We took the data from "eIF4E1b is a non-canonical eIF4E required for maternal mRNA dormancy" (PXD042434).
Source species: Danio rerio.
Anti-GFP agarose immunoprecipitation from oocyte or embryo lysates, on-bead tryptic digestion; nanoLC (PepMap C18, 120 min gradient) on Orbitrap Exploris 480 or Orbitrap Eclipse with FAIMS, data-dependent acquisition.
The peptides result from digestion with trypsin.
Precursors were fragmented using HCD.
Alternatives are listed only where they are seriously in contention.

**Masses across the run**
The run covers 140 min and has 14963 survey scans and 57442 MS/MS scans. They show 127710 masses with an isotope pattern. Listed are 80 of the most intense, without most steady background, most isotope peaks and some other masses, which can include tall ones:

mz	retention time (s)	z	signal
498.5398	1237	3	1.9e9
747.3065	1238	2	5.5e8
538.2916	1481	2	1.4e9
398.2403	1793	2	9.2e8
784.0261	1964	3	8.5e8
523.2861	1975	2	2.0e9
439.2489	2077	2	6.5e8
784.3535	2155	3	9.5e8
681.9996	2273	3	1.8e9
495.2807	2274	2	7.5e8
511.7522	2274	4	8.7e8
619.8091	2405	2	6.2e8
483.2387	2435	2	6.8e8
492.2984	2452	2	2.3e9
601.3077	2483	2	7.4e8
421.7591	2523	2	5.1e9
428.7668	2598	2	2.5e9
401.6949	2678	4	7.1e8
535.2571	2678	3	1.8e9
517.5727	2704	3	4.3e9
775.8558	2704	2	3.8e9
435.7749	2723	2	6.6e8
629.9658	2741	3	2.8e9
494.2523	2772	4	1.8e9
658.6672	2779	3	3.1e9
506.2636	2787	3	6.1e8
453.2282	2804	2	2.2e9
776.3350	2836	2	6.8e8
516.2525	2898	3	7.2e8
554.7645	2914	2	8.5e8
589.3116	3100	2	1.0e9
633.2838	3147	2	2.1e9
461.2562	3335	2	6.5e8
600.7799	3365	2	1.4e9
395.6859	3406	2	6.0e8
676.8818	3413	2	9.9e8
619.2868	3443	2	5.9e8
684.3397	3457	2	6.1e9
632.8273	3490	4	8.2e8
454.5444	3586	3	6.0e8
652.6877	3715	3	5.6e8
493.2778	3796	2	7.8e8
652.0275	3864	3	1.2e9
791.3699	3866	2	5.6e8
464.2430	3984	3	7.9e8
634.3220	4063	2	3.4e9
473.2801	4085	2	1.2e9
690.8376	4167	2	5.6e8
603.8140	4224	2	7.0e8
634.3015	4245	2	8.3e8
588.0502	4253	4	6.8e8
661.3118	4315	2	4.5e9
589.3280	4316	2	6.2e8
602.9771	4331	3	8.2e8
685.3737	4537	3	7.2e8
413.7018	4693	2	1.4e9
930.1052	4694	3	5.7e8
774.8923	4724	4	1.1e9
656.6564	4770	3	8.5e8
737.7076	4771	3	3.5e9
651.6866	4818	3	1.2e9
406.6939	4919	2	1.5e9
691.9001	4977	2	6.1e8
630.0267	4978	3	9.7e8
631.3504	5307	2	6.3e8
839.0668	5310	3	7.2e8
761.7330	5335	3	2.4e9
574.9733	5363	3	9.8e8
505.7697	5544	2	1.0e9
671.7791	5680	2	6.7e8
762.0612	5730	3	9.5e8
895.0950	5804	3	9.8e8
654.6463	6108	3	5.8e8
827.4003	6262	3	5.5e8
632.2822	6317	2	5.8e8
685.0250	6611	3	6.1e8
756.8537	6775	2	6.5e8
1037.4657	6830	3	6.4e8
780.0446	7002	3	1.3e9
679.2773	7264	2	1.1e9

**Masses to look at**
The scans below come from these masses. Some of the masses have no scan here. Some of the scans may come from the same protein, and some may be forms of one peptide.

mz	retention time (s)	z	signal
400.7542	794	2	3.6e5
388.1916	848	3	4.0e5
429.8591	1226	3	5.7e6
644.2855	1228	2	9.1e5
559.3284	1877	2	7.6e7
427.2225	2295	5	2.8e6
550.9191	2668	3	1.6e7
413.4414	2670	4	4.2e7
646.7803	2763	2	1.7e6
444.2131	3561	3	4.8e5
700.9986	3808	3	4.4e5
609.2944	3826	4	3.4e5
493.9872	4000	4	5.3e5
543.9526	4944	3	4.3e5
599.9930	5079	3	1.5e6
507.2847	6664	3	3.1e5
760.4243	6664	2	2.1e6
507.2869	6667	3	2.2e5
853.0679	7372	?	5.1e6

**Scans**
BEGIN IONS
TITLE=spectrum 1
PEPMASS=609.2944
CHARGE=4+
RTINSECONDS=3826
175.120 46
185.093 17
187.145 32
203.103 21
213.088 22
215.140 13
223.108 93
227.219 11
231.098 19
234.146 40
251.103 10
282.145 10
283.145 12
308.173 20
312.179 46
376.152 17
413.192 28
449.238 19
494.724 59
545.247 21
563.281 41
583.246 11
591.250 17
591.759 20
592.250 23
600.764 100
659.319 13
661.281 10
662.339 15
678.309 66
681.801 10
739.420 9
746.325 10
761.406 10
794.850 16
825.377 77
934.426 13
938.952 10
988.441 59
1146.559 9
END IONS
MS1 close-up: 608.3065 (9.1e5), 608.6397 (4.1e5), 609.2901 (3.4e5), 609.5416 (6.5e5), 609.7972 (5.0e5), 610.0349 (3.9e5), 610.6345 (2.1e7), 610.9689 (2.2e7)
What each peak is: 234.15 -> y2, 662.34 -> y6, 761.41 -> y7, 659.32 -> y13²⁺, 938.95 -> y18²⁺, 251.10 -> b2, 223.11 -> a2
Peptide candidates:
1. SYAVHPESVFSTGSSHVAELDSK - strong
Source protein: Supervillin a isoform 1 (svila, A0AB13ABN4)

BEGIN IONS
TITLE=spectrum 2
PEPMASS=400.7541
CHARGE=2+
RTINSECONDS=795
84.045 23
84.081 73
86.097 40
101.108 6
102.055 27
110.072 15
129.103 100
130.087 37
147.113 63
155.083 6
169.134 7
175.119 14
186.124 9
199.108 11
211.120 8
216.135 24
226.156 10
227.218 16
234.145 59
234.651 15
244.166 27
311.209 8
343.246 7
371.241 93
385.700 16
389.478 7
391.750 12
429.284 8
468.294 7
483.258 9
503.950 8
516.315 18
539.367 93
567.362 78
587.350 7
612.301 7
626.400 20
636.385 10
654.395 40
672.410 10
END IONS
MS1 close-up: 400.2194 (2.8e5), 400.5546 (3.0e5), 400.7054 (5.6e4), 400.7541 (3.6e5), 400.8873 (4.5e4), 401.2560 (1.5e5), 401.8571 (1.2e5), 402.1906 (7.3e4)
What each peak is: 147.11 -> y1, 234.15 -> y2, 371.24 -> b3, 468.29 -> b4, 234.65 -> b4²⁺, 567.36 -> b5, 654.40 -> b6, 129.10 -> y1-H2O, 130.09 -> y1-NH3, 216.14 -> y2-H2O, 636.39 -> b6-H2O, 343.25 -> a3, 539.37 -> a5, 626.40 -> a6, 391.75 -> precursor-H2O²⁺, 84.08 -> immonium K-NH3, 86.10 -> immonium L/I, 101.11 -> immonium K
Peptide candidates:
1. RTLPVSK - strong
Source protein: Transcription factor p65 isoform X1 (rela, A0AC58FYM6)

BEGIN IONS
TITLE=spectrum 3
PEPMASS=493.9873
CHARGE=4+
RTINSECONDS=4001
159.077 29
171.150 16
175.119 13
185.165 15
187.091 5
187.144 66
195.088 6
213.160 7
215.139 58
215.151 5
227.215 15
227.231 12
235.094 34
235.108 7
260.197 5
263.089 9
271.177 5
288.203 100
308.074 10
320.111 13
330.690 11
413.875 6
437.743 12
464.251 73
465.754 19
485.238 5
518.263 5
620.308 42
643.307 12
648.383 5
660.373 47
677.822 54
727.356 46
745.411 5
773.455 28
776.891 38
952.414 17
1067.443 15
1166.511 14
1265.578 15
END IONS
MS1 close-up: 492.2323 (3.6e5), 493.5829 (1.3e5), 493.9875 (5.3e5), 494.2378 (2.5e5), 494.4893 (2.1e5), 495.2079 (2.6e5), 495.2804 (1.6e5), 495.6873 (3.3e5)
What each peak is: 175.12 -> y1, 288.20 -> y2, 465.75 -> y7²⁺, 620.31 -> y10²⁺, 413.88 -> y10³⁺, 677.82 -> y11²⁺, 727.36 -> y12²⁺, 485.24 -> y12³⁺, 776.89 -> y13²⁺, 518.26 -> y13³⁺, 159.08 -> b2, 308.07 -> b3, 271.18 -> y2-NH3, 643.31 -> y5-H2O, 185.17 -> IV-CO internal, 195.09 -> GH internal, 213.16 -> IV internal, 235.09 -> C[+45.9877]I-CO internal, 263.09 -> C[+45.9877]I internal, 320.11 -> GC[+45.9877]I internal
Peptide candidates:
1. TGC[+45.9877]IVVDGHDLREEDLR - strong
Source protein: Isoleucine--tRNA ligase, cytoplasmic (iars1, A0A8N7UZX0)

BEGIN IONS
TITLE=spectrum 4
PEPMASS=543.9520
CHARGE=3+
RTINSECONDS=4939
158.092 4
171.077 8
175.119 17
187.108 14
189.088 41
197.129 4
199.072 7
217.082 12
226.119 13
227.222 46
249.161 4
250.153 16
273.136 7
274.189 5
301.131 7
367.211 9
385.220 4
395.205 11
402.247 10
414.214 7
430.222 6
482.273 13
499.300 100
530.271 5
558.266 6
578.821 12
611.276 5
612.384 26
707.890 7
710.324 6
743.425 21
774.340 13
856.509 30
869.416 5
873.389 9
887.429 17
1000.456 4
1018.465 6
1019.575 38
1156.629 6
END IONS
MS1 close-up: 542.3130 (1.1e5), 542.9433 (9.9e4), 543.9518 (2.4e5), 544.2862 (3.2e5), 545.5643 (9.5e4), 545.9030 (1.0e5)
What each peak is: 175.12 -> y1, 274.19 -> y2, 402.25 -> y3, 499.30 -> y4, 250.15 -> y4²⁺, 612.38 -> y5, 743.43 -> y6, 856.51 -> y7, 1019.58 -> y8, 1156.63 -> y9, 578.82 -> y9²⁺, 217.08 -> b2, 611.28 -> b6, 774.34 -> b7, 887.43 -> b8, 1018.47 -> b9, 158.09 -> y1-NH3, 385.22 -> y3-NH3, 482.27 -> y4-NH3, 199.07 -> b2-H2O, 869.42 -> b8-H2O, 1000.46 -> b9-H2O, 189.09 -> a2, 226.12 -> PQ internal, 273.14 -> HY-CO internal, 301.13 -> HY internal, 395.21 -> GSIH internal, 414.21 -> IHY internal
Peptide candidates:
1. DTGSIHYLMLPQVR - very strong
Source protein: Isoleucine--tRNA ligase, cytoplasmic (iars1, A0A8N7UZX0)

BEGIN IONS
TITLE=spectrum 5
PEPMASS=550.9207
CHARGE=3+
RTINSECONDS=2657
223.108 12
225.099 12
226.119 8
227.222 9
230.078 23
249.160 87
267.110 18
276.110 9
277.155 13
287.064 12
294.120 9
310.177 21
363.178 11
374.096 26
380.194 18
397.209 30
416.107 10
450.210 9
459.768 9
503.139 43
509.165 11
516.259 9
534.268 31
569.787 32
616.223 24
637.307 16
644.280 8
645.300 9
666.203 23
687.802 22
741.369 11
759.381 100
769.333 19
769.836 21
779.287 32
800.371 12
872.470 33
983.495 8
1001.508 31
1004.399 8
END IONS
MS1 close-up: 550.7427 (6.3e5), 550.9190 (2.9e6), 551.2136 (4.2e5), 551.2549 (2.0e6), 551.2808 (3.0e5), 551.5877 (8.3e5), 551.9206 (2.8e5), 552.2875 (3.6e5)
What each peak is: 310.18 -> y2, 397.21 -> y3, 534.27 -> y4, 759.38 -> y6, 380.19 -> y6²⁺, 872.47 -> y7, 1001.51 -> y8, 569.79 -> y9²⁺, 644.28 -> y10²⁺, 687.80 -> y11²⁺, 769.33 -> y12²⁺, 277.16 -> b2, 779.29 -> b6, 516.26 -> y4-H2O, 645.30 -> y5-NH3, 741.37 -> y6-H2O, 983.50 -> y8-H2O, 249.16 -> a2, 225.10 -> HS internal, 226.12 -> PQ internal, 267.11 -> HE internal, 287.06 -> C[+45.9877]H internal, 363.18 -> PQH internal, 374.10 -> SC[+45.9877]H internal, 416.11 -> C[+45.9877]HE internal, 450.21 -> PQHS internal, 503.14 -> SC[+45.9877]HE internal, 769.84 -> y12²⁺ iso1
Peptide candidates:
1. LYSC[+45.9877]HELPQHSYK - strong
Source protein: a variant or close relative of POU domain, class 6, transcription factor 2 isoform X1 (si:ch211-146l10.8, A0A140LFX8)

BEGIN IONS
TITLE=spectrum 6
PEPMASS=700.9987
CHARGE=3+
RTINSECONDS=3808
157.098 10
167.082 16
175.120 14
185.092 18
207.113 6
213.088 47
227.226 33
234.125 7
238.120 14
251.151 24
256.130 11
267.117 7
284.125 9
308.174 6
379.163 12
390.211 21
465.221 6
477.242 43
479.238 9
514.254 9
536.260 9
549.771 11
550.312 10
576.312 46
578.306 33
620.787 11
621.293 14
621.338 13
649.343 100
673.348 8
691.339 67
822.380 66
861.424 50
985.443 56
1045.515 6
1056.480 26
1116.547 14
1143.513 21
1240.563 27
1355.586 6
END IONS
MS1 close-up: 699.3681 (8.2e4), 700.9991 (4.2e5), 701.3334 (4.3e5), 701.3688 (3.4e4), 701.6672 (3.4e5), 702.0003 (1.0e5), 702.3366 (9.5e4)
What each peak is: 175.12 -> y1, 390.21 -> y4, 477.24 -> y5, 576.31 -> y6, 691.34 -> y7, 822.38 -> y8, 985.44 -> y9, 1056.48 -> y10, 1143.51 -> y11, 1240.56 -> y12, 620.79 -> y12²⁺, 1355.59 -> y13, 251.15 -> b2, 308.17 -> b3, 479.24 -> b6, 578.31 -> b7, 649.34 -> b8, 861.42 -> b10, 1045.52 -> b12, 1116.55 -> b13, 514.25 -> b12-H2O²⁺, 549.77 -> b13-H2O²⁺, 550.31 -> a7, 157.10 -> GV internal, 167.08 -> PS-H2O internal, 185.09 -> PS internal, 213.09 -> PD internal, 238.12 -> PSA-H2O internal, 256.13 -> PSA internal, 284.13 -> APD internal, 621.29 -> y12²⁺ iso1
Peptide candidates:
1. LHGGGGVAPDPSAYMDVSGSAR - very strong
Source protein: Supervillin a isoform 1 (svila, A0AB13ABN4)

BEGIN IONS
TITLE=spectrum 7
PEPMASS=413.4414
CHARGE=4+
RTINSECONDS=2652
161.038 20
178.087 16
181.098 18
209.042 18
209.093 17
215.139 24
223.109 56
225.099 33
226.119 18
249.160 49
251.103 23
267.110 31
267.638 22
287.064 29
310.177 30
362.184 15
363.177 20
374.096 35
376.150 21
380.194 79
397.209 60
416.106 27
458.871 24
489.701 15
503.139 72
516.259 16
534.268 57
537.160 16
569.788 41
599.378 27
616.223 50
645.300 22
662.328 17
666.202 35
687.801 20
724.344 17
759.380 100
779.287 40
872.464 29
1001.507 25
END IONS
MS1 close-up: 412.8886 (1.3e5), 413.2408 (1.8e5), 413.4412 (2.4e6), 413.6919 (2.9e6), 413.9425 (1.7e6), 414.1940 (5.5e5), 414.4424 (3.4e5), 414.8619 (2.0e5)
The same neutral mass as scan 5, in a different charge state and at about the same time. The peaks in common include scan 5's y3, y4, y6, y6²⁺, y7, y8, y9²⁺ and y11²⁺.
What each peak is: 310.18 -> y2, 397.21 -> y3, 534.27 -> y4, 267.64 -> y4²⁺, 662.33 -> y5, 759.38 -> y6, 380.19 -> y6²⁺, 872.46 -> y7, 1001.51 -> y8, 569.79 -> y9²⁺, 687.80 -> y11²⁺, 458.87 -> y11³⁺, 779.29 -> b6, 516.26 -> y4-H2O, 645.30 -> y5-NH3, 249.16 -> a2, 223.11 -> YS-CO internal, 225.10 -> HS internal, 226.12 -> PQ internal, 251.10 -> YS internal, 267.11 -> HE internal, 287.06 -> C[+45.9877]H internal, 363.18 -> PQH internal, 374.10 -> SC[+45.9877]H internal, 416.11 -> C[+45.9877]HE internal, 503.14 -> SC[+45.9877]HE internal, 537.16 -> YSC[+45.9877]H internal
Peptide candidates:
1. LYSC[+45.9877]HELPQHSYK - strong
Source protein: a variant or close relative of POU domain, class 6, transcription factor 2 isoform X1 (si:ch211-146l10.8, A0A140LFX8)

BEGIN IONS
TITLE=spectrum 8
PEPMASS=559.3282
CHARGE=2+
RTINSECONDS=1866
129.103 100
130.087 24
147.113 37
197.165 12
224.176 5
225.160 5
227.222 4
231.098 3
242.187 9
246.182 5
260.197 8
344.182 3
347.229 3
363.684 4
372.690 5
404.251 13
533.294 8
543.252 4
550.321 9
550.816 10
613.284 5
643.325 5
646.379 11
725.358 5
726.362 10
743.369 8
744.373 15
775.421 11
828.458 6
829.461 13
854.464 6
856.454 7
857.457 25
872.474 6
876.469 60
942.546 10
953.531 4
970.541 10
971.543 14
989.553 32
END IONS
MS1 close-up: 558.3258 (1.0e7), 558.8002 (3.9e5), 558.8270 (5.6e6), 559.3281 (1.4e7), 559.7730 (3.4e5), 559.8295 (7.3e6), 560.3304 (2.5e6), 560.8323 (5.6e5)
What each peak is: 147.11 -> y1, 246.18 -> y2, 347.23 -> y3, 775.42 -> y7, 876.47 -> y8, 989.55 -> y9, 242.19 -> b2, 872.47 -> b8, 971.54 -> b9, 129.10 -> y1-H2O, 130.09 -> y1-NH3, 224.18 -> b2-H2O, 225.16 -> b2-NH3, 854.46 -> b8-H2O, 953.53 -> b9-H2O, 550.32 -> precursor-H2O²⁺, 550.82 -> precursor-NH3²⁺, 231.10 -> ET internal
Peptide candidates:
1. KLTGIEETVK - moderate

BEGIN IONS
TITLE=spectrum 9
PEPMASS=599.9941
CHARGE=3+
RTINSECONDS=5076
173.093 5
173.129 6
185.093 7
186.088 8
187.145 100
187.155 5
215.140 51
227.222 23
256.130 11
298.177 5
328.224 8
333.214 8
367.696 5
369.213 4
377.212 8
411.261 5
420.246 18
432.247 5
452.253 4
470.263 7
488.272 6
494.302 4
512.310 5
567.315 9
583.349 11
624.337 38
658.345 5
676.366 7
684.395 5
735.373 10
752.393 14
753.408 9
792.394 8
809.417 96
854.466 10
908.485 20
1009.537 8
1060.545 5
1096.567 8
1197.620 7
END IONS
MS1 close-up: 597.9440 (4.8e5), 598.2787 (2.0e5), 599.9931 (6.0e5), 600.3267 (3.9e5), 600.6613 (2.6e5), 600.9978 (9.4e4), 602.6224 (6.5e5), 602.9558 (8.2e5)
What each peak is: 333.21 -> y3, 420.25 -> y4, 567.32 -> y5, 624.34 -> y6, 752.39 -> y7, 809.42 -> y8, 908.49 -> y9, 1009.54 -> y10, 1096.57 -> y11, 1197.62 -> y12, 215.14 -> b2, 328.22 -> b3, 735.37 -> y7-NH3, 367.70 -> y7-H2O²⁺, 792.39 -> y8-NH3, 411.26 -> b4-H2O, 512.31 -> b5-H2O, 583.35 -> b6-H2O, 684.40 -> b7-H2O, 187.15 -> a2, 173.09 -> TA internal, 186.09 -> GQ internal
Peptide candidates:
1. TLLTTATSTVGQGFSSVK - very strong
Source protein: Protein NOXP20 isoform X1 (fam114a1, A0A8M3B814)

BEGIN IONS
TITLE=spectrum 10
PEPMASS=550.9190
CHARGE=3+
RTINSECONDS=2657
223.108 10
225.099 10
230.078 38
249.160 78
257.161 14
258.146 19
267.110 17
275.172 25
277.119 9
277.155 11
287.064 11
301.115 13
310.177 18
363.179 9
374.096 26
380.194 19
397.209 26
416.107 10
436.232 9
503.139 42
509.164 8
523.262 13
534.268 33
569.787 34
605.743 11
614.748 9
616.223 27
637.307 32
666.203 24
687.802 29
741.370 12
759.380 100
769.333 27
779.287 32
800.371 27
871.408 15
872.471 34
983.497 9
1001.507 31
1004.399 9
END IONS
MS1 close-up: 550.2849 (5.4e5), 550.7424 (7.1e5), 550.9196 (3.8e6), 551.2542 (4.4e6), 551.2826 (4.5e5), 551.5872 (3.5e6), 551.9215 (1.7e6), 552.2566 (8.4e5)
Same neutral mass as scan 7, in a different charge state and at about the same time. Recurring here: scan 7's y3, y4, y6, y6²⁺, y7, y8, y9²⁺ and y11²⁺.
What each peak is: 310.18 -> y2, 397.21 -> y3, 534.27 -> y4, 759.38 -> y6, 380.19 -> y6²⁺, 872.47 -> y7, 1001.51 -> y8, 569.79 -> y9²⁺, 687.80 -> y11²⁺, 769.33 -> y12²⁺, 277.16 -> b2, 779.29 -> b6, 741.37 -> y6-H2O, 983.50 -> y8-H2O, 249.16 -> a2, 225.10 -> HS internal, 267.11 -> HE internal, 287.06 -> C[+45.9877]H internal, 363.18 -> PQH internal, 374.10 -> SC[+45.9877]H internal, 416.11 -> C[+45.9877]HE internal, 503.14 -> SC[+45.9877]HE internal
Peptide candidates:
1. LYSC[+45.9877]HELPQHSYK - strong
Source protein: a variant or close relative of POU domain, class 6, transcription factor 2 isoform X1 (si:ch211-146l10.8, A0A140LFX8)

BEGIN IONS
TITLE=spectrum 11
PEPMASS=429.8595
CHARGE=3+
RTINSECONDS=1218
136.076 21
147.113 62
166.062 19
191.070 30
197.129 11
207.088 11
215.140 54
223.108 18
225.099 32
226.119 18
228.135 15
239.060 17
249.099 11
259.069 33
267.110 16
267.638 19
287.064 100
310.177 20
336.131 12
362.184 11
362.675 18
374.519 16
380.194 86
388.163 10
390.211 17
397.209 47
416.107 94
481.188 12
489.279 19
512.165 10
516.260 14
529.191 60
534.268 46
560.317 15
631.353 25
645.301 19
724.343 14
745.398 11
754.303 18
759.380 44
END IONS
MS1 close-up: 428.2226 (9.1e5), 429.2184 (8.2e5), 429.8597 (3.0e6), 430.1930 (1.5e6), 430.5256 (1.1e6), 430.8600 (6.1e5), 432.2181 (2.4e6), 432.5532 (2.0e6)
Relative to scan 10, this peptide measures about 363.18 Da lighter. Shared peaks include that scan's y2, y3, y4, y6 and y6²⁺. Moved by the same mass: scan 10's b6 to 416.11 (b3 here).
What each peak is: 147.11 -> y1, 310.18 -> y2, 397.21 -> y3, 534.27 -> y4, 267.64 -> y4²⁺, 759.38 -> y6, 380.19 -> y6²⁺, 287.06 -> b2, 416.11 -> b3, 529.19 -> b4, 754.30 -> b6, 516.26 -> y4-H2O, 645.30 -> y5-NH3, 481.19 -> b8-NH3²⁺, 259.07 -> a2, 207.09 -> HS-H2O internal, 225.10 -> HS internal, 226.12 -> PQ internal, 249.10 -> HE-H2O internal, 267.11 -> HE internal, 388.16 -> HSY internal, 136.08 -> immonium Y
Peptide candidates:
1. C[+45.9877]HELPQHSYK - strong
Source protein: a variant or close relative of POU domain, class 6, transcription factor 2 isoform X1 (si:ch211-146l10.8, A0A140LFX8)

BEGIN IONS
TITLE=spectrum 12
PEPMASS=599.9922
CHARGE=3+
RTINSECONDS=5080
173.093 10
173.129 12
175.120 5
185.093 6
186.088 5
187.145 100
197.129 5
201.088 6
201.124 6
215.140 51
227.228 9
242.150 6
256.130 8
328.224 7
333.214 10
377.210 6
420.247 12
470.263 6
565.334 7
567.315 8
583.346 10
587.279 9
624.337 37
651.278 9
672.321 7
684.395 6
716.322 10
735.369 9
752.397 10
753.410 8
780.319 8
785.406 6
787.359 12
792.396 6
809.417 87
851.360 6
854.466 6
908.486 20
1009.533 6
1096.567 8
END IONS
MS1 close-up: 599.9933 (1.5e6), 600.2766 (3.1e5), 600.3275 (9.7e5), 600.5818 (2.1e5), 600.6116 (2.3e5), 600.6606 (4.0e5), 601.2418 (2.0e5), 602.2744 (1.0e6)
The same precursor as scan 9 and at about the same time. Recurring here: scan 9's y4, y5, y6, y7, y8, y9, y10 and y11.
What each peak is: 333.21 -> y3, 420.25 -> y4, 567.32 -> y5, 624.34 -> y6, 752.40 -> y7, 809.42 -> y8, 908.49 -> y9, 1009.53 -> y10, 1096.57 -> y11, 215.14 -> b2, 328.22 -> b3, 735.37 -> y7-NH3, 792.40 -> y8-NH3, 197.13 -> b2-H2O, 583.35 -> b6-H2O, 684.40 -> b7-H2O, 187.15 -> a2, 173.09 -> TA internal, 173.13 -> TV-CO internal, 186.09 -> GQ internal, 201.12 -> TV internal
Peptide candidates:
1. TLLTTATSTVGQGFSSVK - very strong
Source protein: Protein NOXP20 isoform X1 (fam114a1, A0A8M3B814)

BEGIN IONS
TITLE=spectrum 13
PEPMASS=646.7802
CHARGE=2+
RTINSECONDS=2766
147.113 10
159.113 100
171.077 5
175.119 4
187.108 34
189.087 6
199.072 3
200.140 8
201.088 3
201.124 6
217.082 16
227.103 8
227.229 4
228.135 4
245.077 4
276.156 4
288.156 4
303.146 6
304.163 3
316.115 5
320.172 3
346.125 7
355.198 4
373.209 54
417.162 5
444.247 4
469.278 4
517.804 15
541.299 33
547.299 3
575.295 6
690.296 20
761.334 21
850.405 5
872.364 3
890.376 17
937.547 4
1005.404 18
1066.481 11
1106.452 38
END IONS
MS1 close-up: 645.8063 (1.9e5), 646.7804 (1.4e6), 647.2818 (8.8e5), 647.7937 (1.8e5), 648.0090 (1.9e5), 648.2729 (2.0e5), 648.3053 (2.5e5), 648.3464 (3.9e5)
What each peak is: 147.11 -> y1, 276.16 -> y2, 373.21 -> y3, 444.25 -> y4, 541.30 -> y5, 690.30 -> y6, 761.33 -> y7, 890.38 -> y8, 1005.40 -> y9, 1106.45 -> y10, 187.11 -> b2, 288.16 -> b3, 355.20 -> y3-H2O, 872.36 -> y8-H2O, 159.11 -> a2, 189.09 -> TD-CO internal, 199.07 -> TD-H2O internal, 201.09 -> EA internal, 201.12 -> VT internal, 217.08 -> TD internal, 227.10 -> PE internal, 245.08 -> DE internal, 316.12 -> DEA internal, 346.13 -> TDE internal, 417.16 -> TDEA internal
Peptide candidates:
1. SVTDEAC[+45.9877]PAPEK - strong
Source protein: Protein NOXP20 isoform X1 (fam114a1, A0A8M3B814)

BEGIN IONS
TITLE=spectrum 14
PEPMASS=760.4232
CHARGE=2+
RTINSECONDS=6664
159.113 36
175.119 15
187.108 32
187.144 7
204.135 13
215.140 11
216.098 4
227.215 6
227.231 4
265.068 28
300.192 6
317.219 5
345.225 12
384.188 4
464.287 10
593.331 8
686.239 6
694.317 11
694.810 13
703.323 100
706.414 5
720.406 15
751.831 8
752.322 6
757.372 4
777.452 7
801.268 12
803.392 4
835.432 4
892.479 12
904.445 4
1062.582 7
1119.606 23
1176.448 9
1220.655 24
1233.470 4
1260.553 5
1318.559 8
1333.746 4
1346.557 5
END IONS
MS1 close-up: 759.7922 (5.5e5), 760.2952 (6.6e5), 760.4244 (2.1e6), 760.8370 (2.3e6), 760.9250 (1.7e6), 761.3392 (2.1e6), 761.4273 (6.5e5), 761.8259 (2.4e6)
What each peak is: 204.14 -> y2, 317.22 -> y3, 464.29 -> y4, 593.33 -> y5, 706.41 -> y6, 777.45 -> y7, 892.48 -> y8, 1062.58 -> y10, 1119.61 -> y11, 1220.66 -> y12, 1333.75 -> y13, 187.11 -> b2, 300.19 -> b3, 159.11 -> a2, 216.10 -> TGG internal
Peptide candidates:
1. SVITGGLDALEFIGK - very strong
Source protein: Protein NOXP20 isoform X1 (fam114a1, A0A8M3B814)

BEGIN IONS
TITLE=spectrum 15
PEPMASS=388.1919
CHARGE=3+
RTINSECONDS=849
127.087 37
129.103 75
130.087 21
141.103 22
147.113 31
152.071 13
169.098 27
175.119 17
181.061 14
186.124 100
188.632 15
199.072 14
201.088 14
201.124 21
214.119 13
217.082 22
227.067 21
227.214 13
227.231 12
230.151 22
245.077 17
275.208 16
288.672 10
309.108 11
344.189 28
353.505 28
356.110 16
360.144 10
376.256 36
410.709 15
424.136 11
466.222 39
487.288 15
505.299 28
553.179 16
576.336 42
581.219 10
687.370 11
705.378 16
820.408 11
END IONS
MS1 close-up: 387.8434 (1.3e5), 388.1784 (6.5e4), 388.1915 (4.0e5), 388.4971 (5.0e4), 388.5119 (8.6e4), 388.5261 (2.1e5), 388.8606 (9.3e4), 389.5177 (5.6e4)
What each peak is: 147.11 -> y1, 275.21 -> y2, 376.26 -> y3, 188.63 -> y3²⁺, 505.30 -> y4, 576.34 -> y5, 288.67 -> y5²⁺, 705.38 -> y6, 820.41 -> y7, 410.71 -> y7²⁺, 214.12 -> b2, 129.10 -> y1-H2O, 130.09 -> y1-NH3, 487.29 -> y4-H2O, 687.37 -> y6-H2O, 344.19 -> y6-H2O²⁺, 466.22 -> y8-H2O²⁺, 186.12 -> a2, 201.09 -> EA internal, 217.08 -> ED-CO internal, 227.07 -> ED-H2O internal, 230.15 -> TK internal, 245.08 -> ED internal
Peptide candidates:
1. NVEDEAETKK - very strong
Source protein: Paralemmin 1b isoform X1 (palm1b, A0AC58GIN9)

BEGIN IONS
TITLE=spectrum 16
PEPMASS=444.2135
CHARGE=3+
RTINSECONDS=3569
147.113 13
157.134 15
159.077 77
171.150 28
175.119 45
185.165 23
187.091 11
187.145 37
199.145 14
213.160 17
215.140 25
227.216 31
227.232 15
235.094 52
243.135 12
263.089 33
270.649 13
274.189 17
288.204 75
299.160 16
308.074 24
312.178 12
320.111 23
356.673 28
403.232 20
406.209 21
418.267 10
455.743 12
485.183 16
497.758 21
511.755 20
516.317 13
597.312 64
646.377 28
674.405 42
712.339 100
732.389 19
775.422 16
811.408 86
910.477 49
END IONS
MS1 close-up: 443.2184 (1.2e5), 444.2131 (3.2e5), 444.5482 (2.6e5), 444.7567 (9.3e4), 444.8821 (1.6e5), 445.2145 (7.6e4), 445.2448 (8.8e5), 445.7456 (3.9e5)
Compared with scan 3, the neutral mass is about 642.30 Da lighter. Recurring here: that scan's b2, b3, y1 and y2. Shifted by that mass, divided by the ion's charge: that scan's y10²⁺ to 299.16 (y5²⁺ here), y11²⁺ to 356.67 (y6²⁺ here), y12²⁺ to 406.21 (y7²⁺ here), y13²⁺ to 455.74 (y8²⁺ here).
What each peak is: 175.12 -> y1, 288.20 -> y2, 403.23 -> y3, 270.65 -> y4²⁺, 597.31 -> y5, 299.16 -> y5²⁺, 712.34 -> y6, 356.67 -> y6²⁺, 811.41 -> y7, 406.21 -> y7²⁺, 910.48 -> y8, 455.74 -> y8²⁺, 159.08 -> b2, 308.07 -> b3, 171.15 -> VV-CO internal, 185.17 -> IV-CO internal, 199.15 -> VV internal, 213.16 -> IV internal, 235.09 -> C[+45.9877]I-CO internal, 263.09 -> C[+45.9877]I internal, 320.11 -> GC[+45.9877]I internal
Peptide candidates:
1. TGC[+45.9877]IVVDGHDLR - strong
Source protein: Isoleucine--tRNA ligase, cytoplasmic (iars1, A0A8N7UZX0)

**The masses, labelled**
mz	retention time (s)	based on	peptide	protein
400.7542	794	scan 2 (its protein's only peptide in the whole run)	RTLPVSK	rela (rests on one peptide)
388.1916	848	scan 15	NVEDEAETKK	palm1b
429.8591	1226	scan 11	C[+45.9877]HELPQHSYK	a variant or close relative of si:ch211-146l10.8
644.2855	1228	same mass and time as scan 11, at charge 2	C[+45.9877]HELPQHSYK	a variant or close relative of si:ch211-146l10.8
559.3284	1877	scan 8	KLTGIEETVK (uncertain)	-
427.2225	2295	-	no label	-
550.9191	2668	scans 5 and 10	LYSC[+45.9877]HELPQHSYK	a variant or close relative of si:ch211-146l10.8
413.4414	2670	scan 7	LYSC[+45.9877]HELPQHSYK	a variant or close relative of si:ch211-146l10.8
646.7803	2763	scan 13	SVTDEAC[+45.9877]PAPEK	fam114a1
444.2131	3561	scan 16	TGC[+45.9877]IVVDGHDLR	iars1
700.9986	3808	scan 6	LHGGGGVAPDPSAYMDVSGSAR	svila
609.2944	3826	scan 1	SYAVHPESVFSTGSSHVAELDSK	svila
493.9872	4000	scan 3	TGC[+45.9877]IVVDGHDLREEDLR	iars1
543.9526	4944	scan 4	DTGSIHYLMLPQVR	iars1
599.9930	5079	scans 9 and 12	TLLTTATSTVGQGFSSVK	fam114a1
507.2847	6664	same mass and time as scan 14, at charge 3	SVITGGLDALEFIGK	fam114a1
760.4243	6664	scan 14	SVITGGLDALEFIGK	fam114a1
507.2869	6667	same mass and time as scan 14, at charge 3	SVITGGLDALEFIGK	fam114a1
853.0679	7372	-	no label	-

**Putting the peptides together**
- Scans 1 and 6: 2 peptides of Supervillin a isoform 1 (svila, A0AB13ABN4). These scans cover residues 158-180 and 292-313 of its 2264 residues.
- Scans 3, 4 and 16: 3 peptides of Isoleucine--tRNA ligase, cytoplasmic (iars1, A0A8N7UZX0). These scans cover residues 797-810 and 930-946 of its 1271 residues.
- Scans 5, 7, 10 and 11: 2 peptides of POU domain, class 6, transcription factor 2 isoform X1 (si:ch211-146l10.8, A0A140LFX8) or of its close relatives.
- Scans 9, 12, 13 and 14: 3 peptides of Protein NOXP20 isoform X1 (fam114a1, A0A8M3B814). These scans cover residues 117-134, 190-204 and 388-399 of its 559 residues.